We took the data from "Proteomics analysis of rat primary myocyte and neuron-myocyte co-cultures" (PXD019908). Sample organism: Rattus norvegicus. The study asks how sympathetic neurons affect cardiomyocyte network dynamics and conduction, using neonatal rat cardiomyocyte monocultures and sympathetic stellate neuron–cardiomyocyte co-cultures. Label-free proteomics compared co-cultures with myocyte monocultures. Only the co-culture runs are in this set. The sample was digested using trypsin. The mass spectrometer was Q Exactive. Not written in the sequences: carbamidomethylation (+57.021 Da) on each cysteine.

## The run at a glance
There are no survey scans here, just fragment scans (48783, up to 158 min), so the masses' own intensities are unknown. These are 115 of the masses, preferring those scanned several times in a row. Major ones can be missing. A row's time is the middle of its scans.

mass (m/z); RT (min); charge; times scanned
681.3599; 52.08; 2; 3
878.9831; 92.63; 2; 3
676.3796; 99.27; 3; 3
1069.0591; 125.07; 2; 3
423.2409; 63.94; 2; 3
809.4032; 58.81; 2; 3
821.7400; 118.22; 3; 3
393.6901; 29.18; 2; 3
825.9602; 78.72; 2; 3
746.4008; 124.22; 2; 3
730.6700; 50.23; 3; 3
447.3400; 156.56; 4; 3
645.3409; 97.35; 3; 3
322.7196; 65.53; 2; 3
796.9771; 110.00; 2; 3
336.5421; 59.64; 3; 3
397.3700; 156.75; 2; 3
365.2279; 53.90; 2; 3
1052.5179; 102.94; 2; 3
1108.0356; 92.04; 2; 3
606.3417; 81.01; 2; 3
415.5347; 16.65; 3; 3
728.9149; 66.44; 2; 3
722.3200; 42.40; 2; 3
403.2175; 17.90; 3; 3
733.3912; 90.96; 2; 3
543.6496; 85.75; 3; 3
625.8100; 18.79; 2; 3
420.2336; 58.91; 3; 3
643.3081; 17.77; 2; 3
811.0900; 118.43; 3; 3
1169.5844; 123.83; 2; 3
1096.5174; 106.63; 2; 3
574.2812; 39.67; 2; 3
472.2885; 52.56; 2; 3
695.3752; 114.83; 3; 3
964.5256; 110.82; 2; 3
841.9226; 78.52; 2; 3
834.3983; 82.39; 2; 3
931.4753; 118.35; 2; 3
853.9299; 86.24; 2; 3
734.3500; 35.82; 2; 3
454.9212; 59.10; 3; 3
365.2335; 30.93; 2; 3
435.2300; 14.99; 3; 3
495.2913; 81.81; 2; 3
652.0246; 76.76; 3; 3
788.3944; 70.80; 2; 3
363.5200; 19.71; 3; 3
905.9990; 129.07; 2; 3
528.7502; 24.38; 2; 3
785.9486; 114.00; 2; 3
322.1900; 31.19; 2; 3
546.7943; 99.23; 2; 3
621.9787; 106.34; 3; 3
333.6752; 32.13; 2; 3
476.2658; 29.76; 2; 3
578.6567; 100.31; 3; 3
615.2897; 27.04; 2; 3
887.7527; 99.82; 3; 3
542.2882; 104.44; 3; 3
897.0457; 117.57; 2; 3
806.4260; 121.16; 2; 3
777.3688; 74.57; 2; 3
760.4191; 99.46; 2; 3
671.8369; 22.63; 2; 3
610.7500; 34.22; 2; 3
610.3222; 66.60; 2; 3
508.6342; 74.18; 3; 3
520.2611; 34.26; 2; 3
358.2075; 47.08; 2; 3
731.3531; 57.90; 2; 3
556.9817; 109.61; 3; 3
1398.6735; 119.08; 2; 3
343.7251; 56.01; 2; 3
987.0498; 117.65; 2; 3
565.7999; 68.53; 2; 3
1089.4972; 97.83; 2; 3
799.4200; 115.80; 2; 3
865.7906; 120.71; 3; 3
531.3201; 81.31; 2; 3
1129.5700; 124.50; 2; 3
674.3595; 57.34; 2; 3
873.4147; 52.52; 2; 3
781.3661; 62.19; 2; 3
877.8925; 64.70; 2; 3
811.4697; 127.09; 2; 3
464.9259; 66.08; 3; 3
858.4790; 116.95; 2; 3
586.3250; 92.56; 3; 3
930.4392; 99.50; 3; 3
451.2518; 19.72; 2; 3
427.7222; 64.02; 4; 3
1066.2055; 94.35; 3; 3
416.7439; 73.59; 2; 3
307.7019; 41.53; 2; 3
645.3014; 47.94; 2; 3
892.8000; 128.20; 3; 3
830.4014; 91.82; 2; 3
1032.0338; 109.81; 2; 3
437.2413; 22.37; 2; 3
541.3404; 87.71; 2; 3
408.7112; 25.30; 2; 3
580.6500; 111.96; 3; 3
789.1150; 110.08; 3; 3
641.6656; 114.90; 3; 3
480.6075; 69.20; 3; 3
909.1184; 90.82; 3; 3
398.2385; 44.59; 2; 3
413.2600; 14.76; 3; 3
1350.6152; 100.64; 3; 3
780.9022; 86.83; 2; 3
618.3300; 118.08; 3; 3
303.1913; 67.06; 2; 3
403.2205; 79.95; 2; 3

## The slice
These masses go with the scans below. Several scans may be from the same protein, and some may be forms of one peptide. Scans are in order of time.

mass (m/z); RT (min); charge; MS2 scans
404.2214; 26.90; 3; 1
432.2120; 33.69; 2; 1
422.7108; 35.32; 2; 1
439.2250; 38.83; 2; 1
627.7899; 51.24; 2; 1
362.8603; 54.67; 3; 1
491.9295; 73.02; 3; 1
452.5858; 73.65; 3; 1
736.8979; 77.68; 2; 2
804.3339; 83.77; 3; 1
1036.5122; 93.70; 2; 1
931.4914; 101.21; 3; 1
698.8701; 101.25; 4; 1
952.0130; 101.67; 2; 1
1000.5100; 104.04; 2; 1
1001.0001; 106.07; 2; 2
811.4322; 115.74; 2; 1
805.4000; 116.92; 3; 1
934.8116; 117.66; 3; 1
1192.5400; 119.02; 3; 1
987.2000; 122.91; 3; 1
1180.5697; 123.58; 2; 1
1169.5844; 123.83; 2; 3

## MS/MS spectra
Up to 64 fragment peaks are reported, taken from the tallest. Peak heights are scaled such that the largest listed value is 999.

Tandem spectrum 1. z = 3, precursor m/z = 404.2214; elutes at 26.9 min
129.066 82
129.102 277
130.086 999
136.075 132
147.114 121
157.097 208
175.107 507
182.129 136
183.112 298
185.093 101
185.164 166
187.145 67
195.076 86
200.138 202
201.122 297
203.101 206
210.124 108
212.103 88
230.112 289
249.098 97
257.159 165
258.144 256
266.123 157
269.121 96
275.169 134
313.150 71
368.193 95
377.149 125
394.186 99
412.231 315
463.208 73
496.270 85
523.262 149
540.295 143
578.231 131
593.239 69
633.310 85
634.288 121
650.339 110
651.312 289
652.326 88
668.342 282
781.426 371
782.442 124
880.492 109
First choice: TTQVIQQHQK
Match probability: 99%
Fragment ions: 129.102 [y1-H2O]; 130.086 [y1-NH3]; 147.114 [y1]; 175.107 [a2]; 185.093 [b2-H2O]; 203.101 [b2]; 212.103 [TQ-H2O internal]; 230.112 [TQ internal]; 257.159 [y2-H2O]; 258.144 [y2-NH3]; 266.123 [QH internal]; 275.169 [y2]; 313.150 [b3-H2O]; 412.231 [y3]; 496.270 [y8-NH3(2+)]; 523.262 [y4-NH3]; 540.295 [y4]; 651.312 [y5-NH3]; 668.342 [y5]; 781.426 [y6]; 880.492 [y7]

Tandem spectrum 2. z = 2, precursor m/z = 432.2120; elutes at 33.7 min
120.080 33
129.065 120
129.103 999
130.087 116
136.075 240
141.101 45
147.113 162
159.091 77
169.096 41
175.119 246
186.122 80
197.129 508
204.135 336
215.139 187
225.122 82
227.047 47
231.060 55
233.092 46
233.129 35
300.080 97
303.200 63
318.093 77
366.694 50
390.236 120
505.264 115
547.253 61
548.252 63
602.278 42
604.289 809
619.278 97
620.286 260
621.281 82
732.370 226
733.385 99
First choice: EIDDSVGK at M+1
Match probability: 99%
Fragment ions: 129.103 [y1-H2O]; 130.087 [y1-NH3]; 147.113 [y1]; 186.122 [y2-H2O]; 204.135 [y2]; 215.139 [a2]; 225.122 [b2-H2O]; 303.200 [y3]; 318.093 [DDS internal]; 390.236 [y4]; 505.264 [y5]; 602.278 [y6-H2O]; 620.286 [y6]

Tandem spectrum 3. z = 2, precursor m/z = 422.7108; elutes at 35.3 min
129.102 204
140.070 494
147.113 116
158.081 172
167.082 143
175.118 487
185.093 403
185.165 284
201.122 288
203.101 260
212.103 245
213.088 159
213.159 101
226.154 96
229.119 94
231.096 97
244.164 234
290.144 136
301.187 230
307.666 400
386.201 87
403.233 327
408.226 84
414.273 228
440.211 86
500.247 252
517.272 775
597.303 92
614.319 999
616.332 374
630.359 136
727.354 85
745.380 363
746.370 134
First choice: ETPNLDR
Match probability: 99%
Fragment ions: 175.118 [y1]; 201.122 [LD-CO internal]; 203.101 [a2]; 212.103 [PN internal]; 213.088 [b2-H2O]; 229.119 [LD internal]; 231.096 [b2]; 290.144 [y2]; 307.666 [y5(2+)]; 386.201 [y3-NH3]; 403.233 [y3]; 440.211 [PNLD internal]; 500.247 [y4-NH3]; 517.272 [y4]; 597.303 [y5-NH3]; 614.319 [y5]

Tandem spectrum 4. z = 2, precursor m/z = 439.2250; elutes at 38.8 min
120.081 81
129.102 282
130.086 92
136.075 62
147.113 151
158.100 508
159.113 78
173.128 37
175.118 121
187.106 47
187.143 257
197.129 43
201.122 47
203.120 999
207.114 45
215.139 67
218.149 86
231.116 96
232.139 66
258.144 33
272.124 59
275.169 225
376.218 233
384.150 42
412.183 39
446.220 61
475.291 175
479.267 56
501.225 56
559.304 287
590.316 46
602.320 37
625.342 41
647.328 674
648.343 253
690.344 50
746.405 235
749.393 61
First choice: MVGDVTGAK
Match probability: 99%
Fragment ions: 129.102 [y1-H2O]; 130.086 [y1-NH3]; 147.113 [y1]; 201.122 [y2-NH3]; 203.120 [a2]; 218.149 [y2]; 231.116 [b2]; 258.144 [y3-NH3]; 272.124 [VGD internal]; 275.169 [y3]; 376.218 [y4]; 475.291 [y5]; 590.316 [y6]; 647.328 [y7]; 746.405 [y8]

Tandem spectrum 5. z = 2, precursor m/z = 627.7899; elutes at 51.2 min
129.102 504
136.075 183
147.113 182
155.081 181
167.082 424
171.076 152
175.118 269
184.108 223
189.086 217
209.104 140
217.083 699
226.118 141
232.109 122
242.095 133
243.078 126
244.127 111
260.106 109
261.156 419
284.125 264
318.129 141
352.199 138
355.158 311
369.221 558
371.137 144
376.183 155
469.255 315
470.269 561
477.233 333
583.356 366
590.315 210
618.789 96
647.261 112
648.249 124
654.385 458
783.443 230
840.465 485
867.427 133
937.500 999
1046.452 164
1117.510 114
First choice: QMQNYLTDNK
Match probability: 99%
Fragment ions: 129.102 [y1-H2O]; 136.075 [Imm-Y]; 147.113 [y1]; 232.109 [a2]; 242.095 [b2-H2O]; 243.078 [b2-NH3]; 244.127 [y2-NH3]; 260.106 [b2]; 261.156 [y2]; 371.137 [b3-NH3]; 376.183 [y3]; 477.233 [y4]; 590.315 [y5]; 618.789 [p-H2O(2+)]; 647.261 [b5-H2O]; 648.249 [b5-NH3]; 867.427 [y7]

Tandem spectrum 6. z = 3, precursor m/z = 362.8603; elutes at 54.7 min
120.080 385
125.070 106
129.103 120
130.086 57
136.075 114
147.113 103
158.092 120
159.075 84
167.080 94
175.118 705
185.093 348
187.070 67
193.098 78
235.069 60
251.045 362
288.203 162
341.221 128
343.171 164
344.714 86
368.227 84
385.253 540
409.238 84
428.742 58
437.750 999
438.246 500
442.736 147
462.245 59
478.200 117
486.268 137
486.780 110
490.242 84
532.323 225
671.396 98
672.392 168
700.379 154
First choice: DPGERFPLR
Match probability: 99%
Fragment ions: 120.080 [Imm-F]; 158.092 [y1-NH3]; 159.075 [GE-CO internal]; 175.118 [y1]; 185.093 [a2]; 187.070 [GE internal]; 288.203 [y2]; 343.171 [GER internal]; 344.714 [y5(2+)]; 368.227 [y3-NH3]; 385.253 [y3]; 409.238 [y6(2+)]; 428.742 [y7-H2O(2+)]; 437.750 [y7(2+)]; 486.268 [y8(2+)]; 490.242 [GERF internal]; 532.323 [y4]; 671.396 [y5-NH3]

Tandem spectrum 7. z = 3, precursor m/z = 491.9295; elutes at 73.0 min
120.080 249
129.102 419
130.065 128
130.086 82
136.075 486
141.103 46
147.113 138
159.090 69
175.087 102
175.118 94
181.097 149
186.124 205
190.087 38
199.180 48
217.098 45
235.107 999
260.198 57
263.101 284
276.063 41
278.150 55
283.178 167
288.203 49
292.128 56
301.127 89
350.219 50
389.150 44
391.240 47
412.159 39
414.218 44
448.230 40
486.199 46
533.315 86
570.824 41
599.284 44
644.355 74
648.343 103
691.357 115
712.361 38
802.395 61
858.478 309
First choice: DFAPGKPLN[+0.9840]CIIK
Match probability: 98%
Fragment ions: 120.080 [Imm-F]; 129.102 [y1-H2O]; 130.086 [y1-NH3]; 147.113 [y1]; 186.124 [GK internal]; 235.107 [a2]; 260.198 [y2]; 263.101 [b2]; 276.063 [N[+0.9840]C internal]; 283.178 [PGK internal]; 389.150 [LN[+0.9840]C internal]; 486.199 [PLN[+0.9840]C internal]; 533.315 [y4]; 570.824 [y10(2+)]; 599.284 [b6-NH3]; 648.343 [y5]; 858.478 [y7]

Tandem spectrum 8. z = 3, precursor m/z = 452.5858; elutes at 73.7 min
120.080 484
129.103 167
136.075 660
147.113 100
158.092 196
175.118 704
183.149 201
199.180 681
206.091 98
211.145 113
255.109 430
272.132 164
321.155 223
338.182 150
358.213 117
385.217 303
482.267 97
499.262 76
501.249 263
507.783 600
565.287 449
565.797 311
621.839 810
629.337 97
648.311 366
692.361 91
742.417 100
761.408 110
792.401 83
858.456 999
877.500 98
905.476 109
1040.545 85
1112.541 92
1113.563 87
First choice: IIDRPIFYYR
Match probability: 99%
Fragment ions: 120.080 [Imm-F]; 136.075 [Imm-Y]; 158.092 [y1-NH3]; 175.118 [y1]; 183.149 [PI-CO internal]; 199.180 [a2]; 211.145 [PI internal]; 321.155 [y2-NH3]; 338.182 [y2]; 358.213 [PIF internal]; 499.262 [y7-NH3(2+)]; 501.249 [y3]; 507.783 [y7(2+)]; 565.287 [y8(2+)]; 621.839 [y9(2+)]; 648.311 [y4]; 761.408 [y5]; 858.456 [y6]; 1112.541 [y8-NH3]

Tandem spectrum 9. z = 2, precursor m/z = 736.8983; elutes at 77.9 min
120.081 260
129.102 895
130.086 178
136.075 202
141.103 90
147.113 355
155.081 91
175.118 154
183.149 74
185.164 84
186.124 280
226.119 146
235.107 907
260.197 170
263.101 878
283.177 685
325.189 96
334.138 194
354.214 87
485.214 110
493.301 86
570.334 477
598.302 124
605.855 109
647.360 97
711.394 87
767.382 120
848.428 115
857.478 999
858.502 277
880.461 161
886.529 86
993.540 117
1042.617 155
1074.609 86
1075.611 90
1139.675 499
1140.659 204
Against scan 7, this peptide measures about 0.98 Da lighter. Shared peaks include that scan's b2, y1 and y2. Shifted by that mass, divided by the ion's charge: scan 7's y5 to 647.360, y7 to 857.478, y10(2+) to 570.334.
First choice: DFAPGKPLNCIIK
Match probability: 99%
Fragment ions: 120.081 [Imm-F]; 129.102 [y1-H2O]; 130.086 [y1-NH3]; 147.113 [y1]; 155.081 [PG internal]; 186.124 [GK internal]; 226.119 [APG internal]; 235.107 [a2]; 260.197 [y2]; 263.101 [b2]; 283.177 [PGK internal]; 325.189 [PLN internal]; 334.138 [b3]; 354.214 [APGK internal]; 493.301 [y8(2+)]; 570.334 [y10(2+)]; 598.302 [b6-H2O]; 605.855 [y11(2+)]; 647.360 [y5]; 857.478 [y7]; 1042.617 [y9]; 1139.675 [y10]

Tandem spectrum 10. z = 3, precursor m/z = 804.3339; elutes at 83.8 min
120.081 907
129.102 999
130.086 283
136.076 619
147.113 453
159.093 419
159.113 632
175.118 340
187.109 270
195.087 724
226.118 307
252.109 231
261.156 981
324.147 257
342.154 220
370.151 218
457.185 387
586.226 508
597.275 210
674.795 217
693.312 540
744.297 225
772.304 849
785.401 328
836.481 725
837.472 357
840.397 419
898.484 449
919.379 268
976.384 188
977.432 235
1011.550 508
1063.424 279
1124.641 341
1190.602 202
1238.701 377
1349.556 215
First choice: HGFDEWFGSPNCHFGPYDNK
Match probability: 99%
Fragment ions: 120.081 [Imm-F]; 129.102 [y1-H2O]; 130.086 [y1-NH3]; 136.076 [Imm-Y]; 147.113 [y1]; 159.093 [Imm-W]; 195.087 [b2]; 261.156 [y2]; 324.147 [b3-H2O]; 342.154 [b3]; 457.185 [b4]; 586.226 [b5]; 674.795 [y11(2+)]; 693.312 [y6]; 772.304 [b6]; 840.397 [y7]; 919.379 [b7]; 976.384 [b8]; 977.432 [y8]; 1063.424 [b9]

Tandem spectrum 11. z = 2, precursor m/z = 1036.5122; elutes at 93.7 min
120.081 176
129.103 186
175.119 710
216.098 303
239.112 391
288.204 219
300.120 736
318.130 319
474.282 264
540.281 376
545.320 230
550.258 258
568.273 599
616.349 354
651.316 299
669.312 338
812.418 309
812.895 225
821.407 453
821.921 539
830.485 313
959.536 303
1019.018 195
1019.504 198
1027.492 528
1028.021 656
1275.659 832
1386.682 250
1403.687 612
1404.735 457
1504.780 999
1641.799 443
First choice: ESTIHTQGCVETIAAWLR
Match probability: 99%
Fragment ions: 175.119 [y1]; 239.112 [HT internal]; 288.204 [y2]; 300.120 [b3-H2O]; 318.130 [b3]; 474.282 [y3]; 540.281 [a5]; 545.320 [y4]; 550.258 [b5-H2O]; 568.273 [b5]; 616.349 [y5]; 651.316 [b6-H2O]; 669.312 [b6]; 812.418 [y14-H2O(2+)]; 812.895 [y14-NH3(2+)]; 821.407 [y14(2+)]; 830.485 [y7]; 959.536 [y8]; 1027.492 [p-H2O(2+)]; 1028.021 [p-NH3(2+)]; 1275.659 [y11]; 1386.682 [y12-NH3]; 1403.687 [y12]; 1504.780 [y13]; 1641.799 [y14]

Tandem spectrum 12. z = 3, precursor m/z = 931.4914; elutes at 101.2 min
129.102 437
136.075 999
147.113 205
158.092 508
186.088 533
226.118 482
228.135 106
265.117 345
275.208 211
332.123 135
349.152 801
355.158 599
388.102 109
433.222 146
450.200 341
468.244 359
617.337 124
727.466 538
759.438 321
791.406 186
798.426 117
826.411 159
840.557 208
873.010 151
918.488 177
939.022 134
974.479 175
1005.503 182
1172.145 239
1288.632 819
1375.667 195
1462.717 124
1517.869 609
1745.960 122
First choice: NAYTPQEIMGGIPNSEHLLPELLKK
Match probability: 90%
Fragment ions: 129.102 [y1-H2O]; 136.075 [Imm-Y]; 147.113 [y1]; 158.092 [a2]; 186.088 [b2]; 226.118 [PQ internal]; 228.135 [GGI internal]; 265.117 [YT internal]; 275.208 [y2]; 332.123 [b3-NH3]; 349.152 [b3]; 450.200 [b4]; 468.244 [PQEI internal]; 727.466 [y6]; 759.438 [y13(2+)]; 840.557 [y7]; 873.010 [y16(2+)]; 1172.145 [y21(2+)]; 1517.869 [y13]

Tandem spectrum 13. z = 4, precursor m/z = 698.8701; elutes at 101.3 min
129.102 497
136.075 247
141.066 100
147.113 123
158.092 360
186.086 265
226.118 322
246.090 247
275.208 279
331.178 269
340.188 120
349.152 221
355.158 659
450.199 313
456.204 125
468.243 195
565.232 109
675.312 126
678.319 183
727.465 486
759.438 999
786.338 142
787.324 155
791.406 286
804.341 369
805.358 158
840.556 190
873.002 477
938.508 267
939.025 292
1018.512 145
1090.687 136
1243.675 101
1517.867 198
Same neutral mass as scan 12, in a different charge state and at about the same time. The peaks in common include scan 12's b4, y1, y2, y6, y7, y13, y13(2+) and y16(2+).
First choice: NAYTPQEIMGGIPNSEHLLPELLKK
Match probability: 99%
Fragment ions: 129.102 [y1-H2O]; 136.075 [Imm-Y]; 147.113 [y1]; 158.092 [a2]; 186.086 [b2]; 226.118 [PQ internal]; 246.090 [MGG internal]; 275.208 [y2]; 340.188 [LPE internal]; 349.152 [b3]; 355.158 [PQE internal]; 450.199 [b4]; 468.243 [PQEI internal]; 565.232 [PNSEH internal]; 675.312 [b6]; 678.319 [PNSEHL internal]; 727.465 [y6]; 759.438 [y13(2+)]; 786.338 [b7-H2O]; 787.324 [b7-NH3]; 804.341 [b7]; 840.556 [y7]; 873.002 [y16(2+)]; 938.508 [y17(2+)]; 1090.687 [y9]; 1517.867 [y13]

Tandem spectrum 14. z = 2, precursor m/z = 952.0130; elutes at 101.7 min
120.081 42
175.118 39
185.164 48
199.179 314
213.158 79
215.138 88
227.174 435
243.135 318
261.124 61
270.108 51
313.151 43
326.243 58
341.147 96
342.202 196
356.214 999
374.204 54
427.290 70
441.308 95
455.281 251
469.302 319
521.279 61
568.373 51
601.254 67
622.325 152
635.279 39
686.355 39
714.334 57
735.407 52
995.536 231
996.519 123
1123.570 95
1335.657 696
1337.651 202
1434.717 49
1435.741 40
First choice: IIELVPDGAPYITCITK
Match probability: 99%
Fragment ions: 185.164 [LV-CO internal]; 199.179 [a2]; 213.158 [LV internal]; 215.138 [IT internal]; 227.174 [b2]; 243.135 [IE internal]; 261.124 [PY internal]; 270.108 [PDG internal]; 341.147 [PDGA internal]; 342.202 [ELV internal]; 356.214 [b3]; 374.204 [PYI internal]; 441.308 [a4]; 469.302 [b4]; 521.279 [y4]; 568.373 [b5]; 622.325 [y5]; 735.407 [y6]; 995.536 [y8]; 1123.570 [y10]; 1335.657 [y12]; 1434.717 [y13]

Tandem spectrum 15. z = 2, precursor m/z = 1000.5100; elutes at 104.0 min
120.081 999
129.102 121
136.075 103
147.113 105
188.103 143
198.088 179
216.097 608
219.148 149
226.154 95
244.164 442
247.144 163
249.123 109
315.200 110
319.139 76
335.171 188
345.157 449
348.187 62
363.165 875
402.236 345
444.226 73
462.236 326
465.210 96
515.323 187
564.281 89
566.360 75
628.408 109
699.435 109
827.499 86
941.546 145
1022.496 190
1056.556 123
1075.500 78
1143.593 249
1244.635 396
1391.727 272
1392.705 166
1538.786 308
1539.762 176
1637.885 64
First choice: NTFVFFTSDNGAALISAPK
Match probability: 99%
Fragment ions: 120.081 [Imm-F]; 129.102 [y1-H2O]; 147.113 [y1]; 188.103 [a2]; 198.088 [b2-H2O]; 216.097 [b2]; 219.148 [FV-CO internal]; 226.154 [y2-H2O]; 244.164 [y2]; 247.144 [FV internal]; 249.123 [TF internal]; 315.200 [y3]; 335.171 [a3]; 345.157 [b3-H2O]; 363.165 [b3]; 402.236 [y4]; 444.226 [b4-H2O]; 462.236 [b4]; 515.323 [y5]; 628.408 [y6]; 699.435 [y7]; 827.499 [y9]; 941.546 [y10]; 1056.556 [y11]; 1143.593 [y12]; 1244.635 [y13]; 1391.727 [y14]; 1538.786 [y15]; 1637.885 [y16]

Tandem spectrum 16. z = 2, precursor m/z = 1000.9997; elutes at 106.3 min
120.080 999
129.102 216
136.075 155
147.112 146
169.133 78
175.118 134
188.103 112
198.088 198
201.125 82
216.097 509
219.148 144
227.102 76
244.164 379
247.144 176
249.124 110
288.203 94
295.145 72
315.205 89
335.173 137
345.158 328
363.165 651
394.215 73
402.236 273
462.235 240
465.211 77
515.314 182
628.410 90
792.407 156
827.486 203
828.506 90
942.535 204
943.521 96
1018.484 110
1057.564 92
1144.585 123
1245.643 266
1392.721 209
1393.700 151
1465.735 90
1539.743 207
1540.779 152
Compared with scan 15, the neutral mass is about 0.98 Da heavier. The peaks in common include that scan's b4, y1, y2, y3, y4, y5, y6 and y9. Shifted by that mass: scan 15's y10 to 942.535, y12 to 1144.585, y14 to 1392.721, y15 to 1539.743.
First choice: NTFVFFTSDN[+0.9840]GAALISAPK
Match probability: 98%
Fragment ions: 120.080 [Imm-F]; 129.102 [y1-H2O]; 147.112 [y1]; 188.103 [a2]; 198.088 [b2-H2O]; 201.125 [IS internal]; 216.097 [b2]; 219.148 [FV-CO internal]; 244.164 [y2]; 247.144 [FV internal]; 249.124 [TF internal]; 295.145 [FF internal]; 315.205 [y3]; 335.173 [a3]; 345.158 [b3-H2O]; 363.165 [b3]; 394.215 [FVF internal]; 402.236 [y4]; 462.235 [b4]; 515.314 [y5]; 628.410 [y6]; 827.486 [y9]; 942.535 [y10]; 1057.564 [y11]; 1144.585 [y12]; 1245.643 [y13]; 1392.721 [y14]; 1539.743 [y15]

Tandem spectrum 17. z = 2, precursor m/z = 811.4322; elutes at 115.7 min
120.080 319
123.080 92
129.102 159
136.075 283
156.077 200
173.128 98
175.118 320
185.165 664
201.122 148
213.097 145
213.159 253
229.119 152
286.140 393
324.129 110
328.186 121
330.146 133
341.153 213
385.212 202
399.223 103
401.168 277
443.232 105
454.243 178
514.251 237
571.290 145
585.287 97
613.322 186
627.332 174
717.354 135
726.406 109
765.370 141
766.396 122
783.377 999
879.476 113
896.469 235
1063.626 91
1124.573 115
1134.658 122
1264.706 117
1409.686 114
First choice: VIDGLDLLPTMLQGH
Match probability: 99%
Fragment ions: 156.077 [y1]; 185.165 [a2]; 201.122 [ID-CO internal]; 213.097 [y2]; 213.159 [b2]; 229.119 [ID internal]; 286.140 [IDG internal]; 324.129 [y3-NH3]; 328.186 [b3]; 330.146 [PTM internal]; 341.153 [y3]; 385.212 [b4]; 399.223 [IDGL internal]; 401.168 [DGLD internal]; 443.232 [LPTM internal]; 454.243 [y4]; 571.290 [PTMLQ internal]; 585.287 [y5]; 613.322 [b6]; 726.406 [b7]; 765.370 [y7-H2O]; 783.377 [y7]; 896.469 [y8]; 1124.573 [y10]; 1409.686 [y13]

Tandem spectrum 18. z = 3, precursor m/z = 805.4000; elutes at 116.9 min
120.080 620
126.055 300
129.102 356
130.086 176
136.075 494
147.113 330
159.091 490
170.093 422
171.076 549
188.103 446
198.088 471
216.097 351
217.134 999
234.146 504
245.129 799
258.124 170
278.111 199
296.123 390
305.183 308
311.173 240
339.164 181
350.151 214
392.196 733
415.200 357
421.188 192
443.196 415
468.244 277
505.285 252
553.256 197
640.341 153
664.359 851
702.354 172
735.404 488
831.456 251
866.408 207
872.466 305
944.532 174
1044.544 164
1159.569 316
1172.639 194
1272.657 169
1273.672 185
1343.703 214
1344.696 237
First choice: QSPFFLYWAIDATHAPVYASK at M+2
Match probability: 98%
Fragment ions: 120.080 [Imm-F]; 129.102 [y1-H2O]; 130.086 [y1-NH3]; 136.075 [Imm-Y]; 147.113 [y1]; 159.091 [Imm-W]; 188.103 [a2]; 198.088 [b2-H2O]; 216.097 [b2]; 217.134 [PF-CO internal]; 234.146 [y2]; 245.129 [PF internal]; 258.124 [WA internal]; 296.123 [b3-NH3]; 305.183 [y3]; 350.151 [YW internal]; 392.196 [PFF internal]; 421.188 [YWA internal]; 443.196 [b4-NH3]; 468.244 [y4]; 664.359 [y6]; 702.354 [b6-H2O]; 735.404 [y7]; 866.408 [b7-NH3]; 872.466 [y8]; 1044.544 [y10]; 1159.569 [y11]; 1272.657 [y12]; 1343.703 [y13]; 1344.696 [y13 13C]

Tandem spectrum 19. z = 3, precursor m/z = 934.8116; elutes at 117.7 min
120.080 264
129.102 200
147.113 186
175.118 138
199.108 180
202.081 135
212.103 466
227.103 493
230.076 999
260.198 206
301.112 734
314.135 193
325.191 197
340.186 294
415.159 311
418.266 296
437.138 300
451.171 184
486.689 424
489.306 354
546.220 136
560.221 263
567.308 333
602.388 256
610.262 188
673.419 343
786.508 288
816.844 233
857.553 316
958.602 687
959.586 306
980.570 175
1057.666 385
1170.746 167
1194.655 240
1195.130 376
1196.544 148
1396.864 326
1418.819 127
First choice: NDANPETHAFVTSPEIVTALAIAGTLK + a sodium ion in place of a proton (+21.982 Da) (site open)
Match probability: 90%
Fragment ions: 120.080 [Imm-F]; 129.102 [y1-H2O]; 147.113 [y1]; 199.108 [PE-CO internal]; 202.081 [a2]; 212.103 [NP internal]; 227.103 [PE internal]; 230.076 [b2]; 260.198 [y2]; 301.112 [b3]; 314.135 [SPE internal]; 340.186 [PEI internal]; 415.159 [b4]; 418.266 [y4]; 451.171 [b8(2+)]; 486.689 [b9(2+)]; 489.306 [y5]; 560.221 [b10(2+)]; 602.388 [y6]; 673.419 [y7]; 786.508 [y8]; 816.844 [b15(2+)]; 857.553 [y9]; 958.602 [y10]; 1057.666 [y11]; 1170.746 [y12]; 1194.655 [y23(2+)]; 1396.864 [y14]

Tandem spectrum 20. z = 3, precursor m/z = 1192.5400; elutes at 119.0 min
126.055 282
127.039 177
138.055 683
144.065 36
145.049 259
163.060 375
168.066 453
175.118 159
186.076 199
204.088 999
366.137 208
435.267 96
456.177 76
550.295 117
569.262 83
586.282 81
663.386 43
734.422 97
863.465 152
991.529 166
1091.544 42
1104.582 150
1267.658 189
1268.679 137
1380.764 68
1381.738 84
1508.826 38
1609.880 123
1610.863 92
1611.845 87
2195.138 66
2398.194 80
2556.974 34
First choice: TGEAN[+1378.4757]LTQLYLQEALDFIR at M+2
Match probability: 90%
Fragment ions: 138.055 [HexNAc fragment oxonium]; 144.065 [HexNAc fragment oxonium]; 168.066 [HexNAc-2H2O oxonium]; 175.118 [y1]; 186.076 [HexNAc-H2O oxonium]; 204.088 [HexNAc oxonium]; 366.137 [HexHexNAc oxonium]; 435.267 [y3]; 456.177 [b5-NH3]; 550.295 [y4]; 569.262 [b6-NH3]; 586.282 [b6]; 663.386 [y5]; 734.422 [y6]; 863.465 [y7]; 991.529 [y8]; 1091.544 [b10]; 1267.658 [y10]; 1380.764 [y11]; 1508.826 [y12]; 1609.880 [y13]; 2195.138 [Y0]; 2398.194 [Y1]

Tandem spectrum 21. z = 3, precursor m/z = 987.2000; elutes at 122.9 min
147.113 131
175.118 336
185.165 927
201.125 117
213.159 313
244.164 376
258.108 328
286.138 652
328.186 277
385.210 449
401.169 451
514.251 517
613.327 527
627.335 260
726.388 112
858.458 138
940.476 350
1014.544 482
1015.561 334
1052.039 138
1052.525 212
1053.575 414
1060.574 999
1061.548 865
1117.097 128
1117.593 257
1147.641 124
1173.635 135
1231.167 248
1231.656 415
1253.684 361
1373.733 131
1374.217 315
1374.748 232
First choice: VIDGLDLLPTMLQGHIIDRPIFYYR at M+1
Match probability: 90%
Fragment ions: 175.118 [y1]; 185.165 [a2]; 213.159 [b2]; 286.138 [IDG internal]; 328.186 [b3]; 385.210 [b4]; 401.169 [DGLD internal]; 613.327 [b6]; 858.458 [y6]; 1014.544 [y7]; 1052.039 [y17-NH3(2+)]; 1060.574 [y17(2+)]; 1117.097 [y18(2+)]; 1117.593 [y18(2+) 13C]; 1147.641 [b21-NH3(2+)]; 1173.635 [y19(2+)]; 1231.167 [y20(2+)]; 1373.733 [y23(2+)]

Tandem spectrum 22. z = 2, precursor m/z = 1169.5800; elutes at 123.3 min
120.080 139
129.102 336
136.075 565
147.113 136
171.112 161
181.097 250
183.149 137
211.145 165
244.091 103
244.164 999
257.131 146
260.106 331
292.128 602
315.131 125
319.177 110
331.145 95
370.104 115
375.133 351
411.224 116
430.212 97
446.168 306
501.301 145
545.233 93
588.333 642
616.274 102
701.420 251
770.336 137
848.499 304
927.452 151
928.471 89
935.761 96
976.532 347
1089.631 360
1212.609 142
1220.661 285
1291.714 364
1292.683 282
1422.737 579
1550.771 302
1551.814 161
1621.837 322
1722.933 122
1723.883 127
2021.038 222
First choice: VAMQDATAQMAMLQFISSGLPK
Match probability: 99%
Fragment ions: 120.080 [Imm-F]; 129.102 [y1-H2O]; 147.113 [y1]; 171.112 [b2]; 183.149 [LP-CO internal]; 211.145 [LP internal]; 244.091 [QD internal]; 244.164 [y2]; 260.106 [MQ internal]; 315.131 [QDA internal]; 331.145 [AMQ internal]; 375.133 [MQD internal]; 430.212 [b4]; 446.168 [AMQD internal]; 501.301 [y5]; 545.233 [b5]; 588.333 [y6]; 616.274 [b6]; 701.420 [y7]; 770.336 [b8-H2O]; 848.499 [y8]; 976.532 [y9]; 1089.631 [y10]; 1220.661 [y11]; 1291.714 [y12]; 1422.737 [y13]; 1621.837 [y15]

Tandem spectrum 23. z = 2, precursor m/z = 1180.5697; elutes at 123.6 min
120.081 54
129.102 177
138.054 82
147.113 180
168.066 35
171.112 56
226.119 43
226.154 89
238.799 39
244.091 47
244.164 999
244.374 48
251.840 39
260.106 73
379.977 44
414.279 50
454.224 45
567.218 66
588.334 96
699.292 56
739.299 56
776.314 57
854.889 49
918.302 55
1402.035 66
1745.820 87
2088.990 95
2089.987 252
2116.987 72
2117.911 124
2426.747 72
First choice: VAMQDATAQMAMLQFISSGLPK and a sodium ion in place of a proton (+21.982 Da), position not fixed by the fragments
Match probability: 40%
Fragment ions: 120.081 [Imm-F]; 129.102 [y1-H2O]; 147.113 [y1]; 171.112 [b2]; 226.154 [y2-H2O]; 244.164 [y2]; 260.106 [MQ internal]; 567.218 [b5]; 588.334 [y6]; 739.299 [b7]; 2088.990 [a20]; 2116.987 [b20]

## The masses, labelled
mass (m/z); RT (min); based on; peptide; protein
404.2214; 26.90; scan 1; TTQVIQQHQK; Galns
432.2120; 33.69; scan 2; EIDDSVGK at M+1; Galns
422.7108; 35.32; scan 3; ETPNLDR; Galns
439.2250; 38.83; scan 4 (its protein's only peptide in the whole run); MVGDVTGAK; Ifitm1 (rests on one peptide)
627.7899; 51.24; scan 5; QMQNYLTDNK; Cd63
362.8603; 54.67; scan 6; DPGERFPLR; Galns
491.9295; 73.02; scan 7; DFAPGKPLN[+0.9840]CIIK; Aco2
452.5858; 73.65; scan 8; IIDRPIFYYR; Galns
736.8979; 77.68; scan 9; DFAPGKPLNCIIK; Aco2
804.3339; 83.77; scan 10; HGFDEWFGSPNCHFGPYDNK; Galns
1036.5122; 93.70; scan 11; ESTIHTQGCVETIAAWLR; Cd63
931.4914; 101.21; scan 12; NAYTPQEIMGGIPNSEHLLPELLKK; Galns
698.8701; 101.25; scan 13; NAYTPQEIMGGIPNSEHLLPELLKK; Galns
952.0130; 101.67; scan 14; IIELVPDGAPYITCITK; Atp1b3
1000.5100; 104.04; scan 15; NTFVFFTSDNGAALISAPK; Galns
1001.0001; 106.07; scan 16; NTFVFFTSDN[+0.9840]GAALISAPK; Galns
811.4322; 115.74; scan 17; VIDGLDLLPTMLQGH; Galns
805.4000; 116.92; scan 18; QSPFFLYWAIDATHAPVYASK at M+2; Galns
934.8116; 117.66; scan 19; NDANPETHAFVTSPEIVTALAIAGTLK + a sodium ion in place of a proton (+21.982 Da) (site open); Aco2
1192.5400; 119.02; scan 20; TGEAN[+1378.4757]LTQLYLQEALDFIR at M+2; Galns
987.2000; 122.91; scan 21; VIDGLDLLPTMLQGHIIDRPIFYYR at M+1; Galns
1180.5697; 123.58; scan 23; VAMQDATAQMAMLQFISSGLPK plus a sodium ion in place of a proton (+21.982 Da), site not determined (only a guess); Aco2, if the peptide is right
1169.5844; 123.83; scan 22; VAMQDATAQMAMLQFISSGLPK; Aco2

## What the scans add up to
- Scans 1, 2, 3, 6, 8, 10, 12, 13, 15, 16, 17, 18, 20 and 21: 12 peptides of N-acetylgalactosamine-6-sulfatase (Galns, Q32KJ6). These scans cover residues 56-62, 107-131, 155-174, 201-219, 225-245, 262-269, 282-300, 364-388, 449-457 and 470-479 of its 524 residues.
- Scans 5 and 11: 2 peptides of CD63 antigen (Cd63, P28648). These scans cover residues 122-131 and 183-200 of its 238 residues.
- Scans 7, 9, 19 and 22: 3 peptides of Aconitate hydratase, mitochondrial (Aco2, Q9ER34). These scans cover residues 96-117, 480-506 and 731-743 of its 780 residues. Scan 23 may belong here too.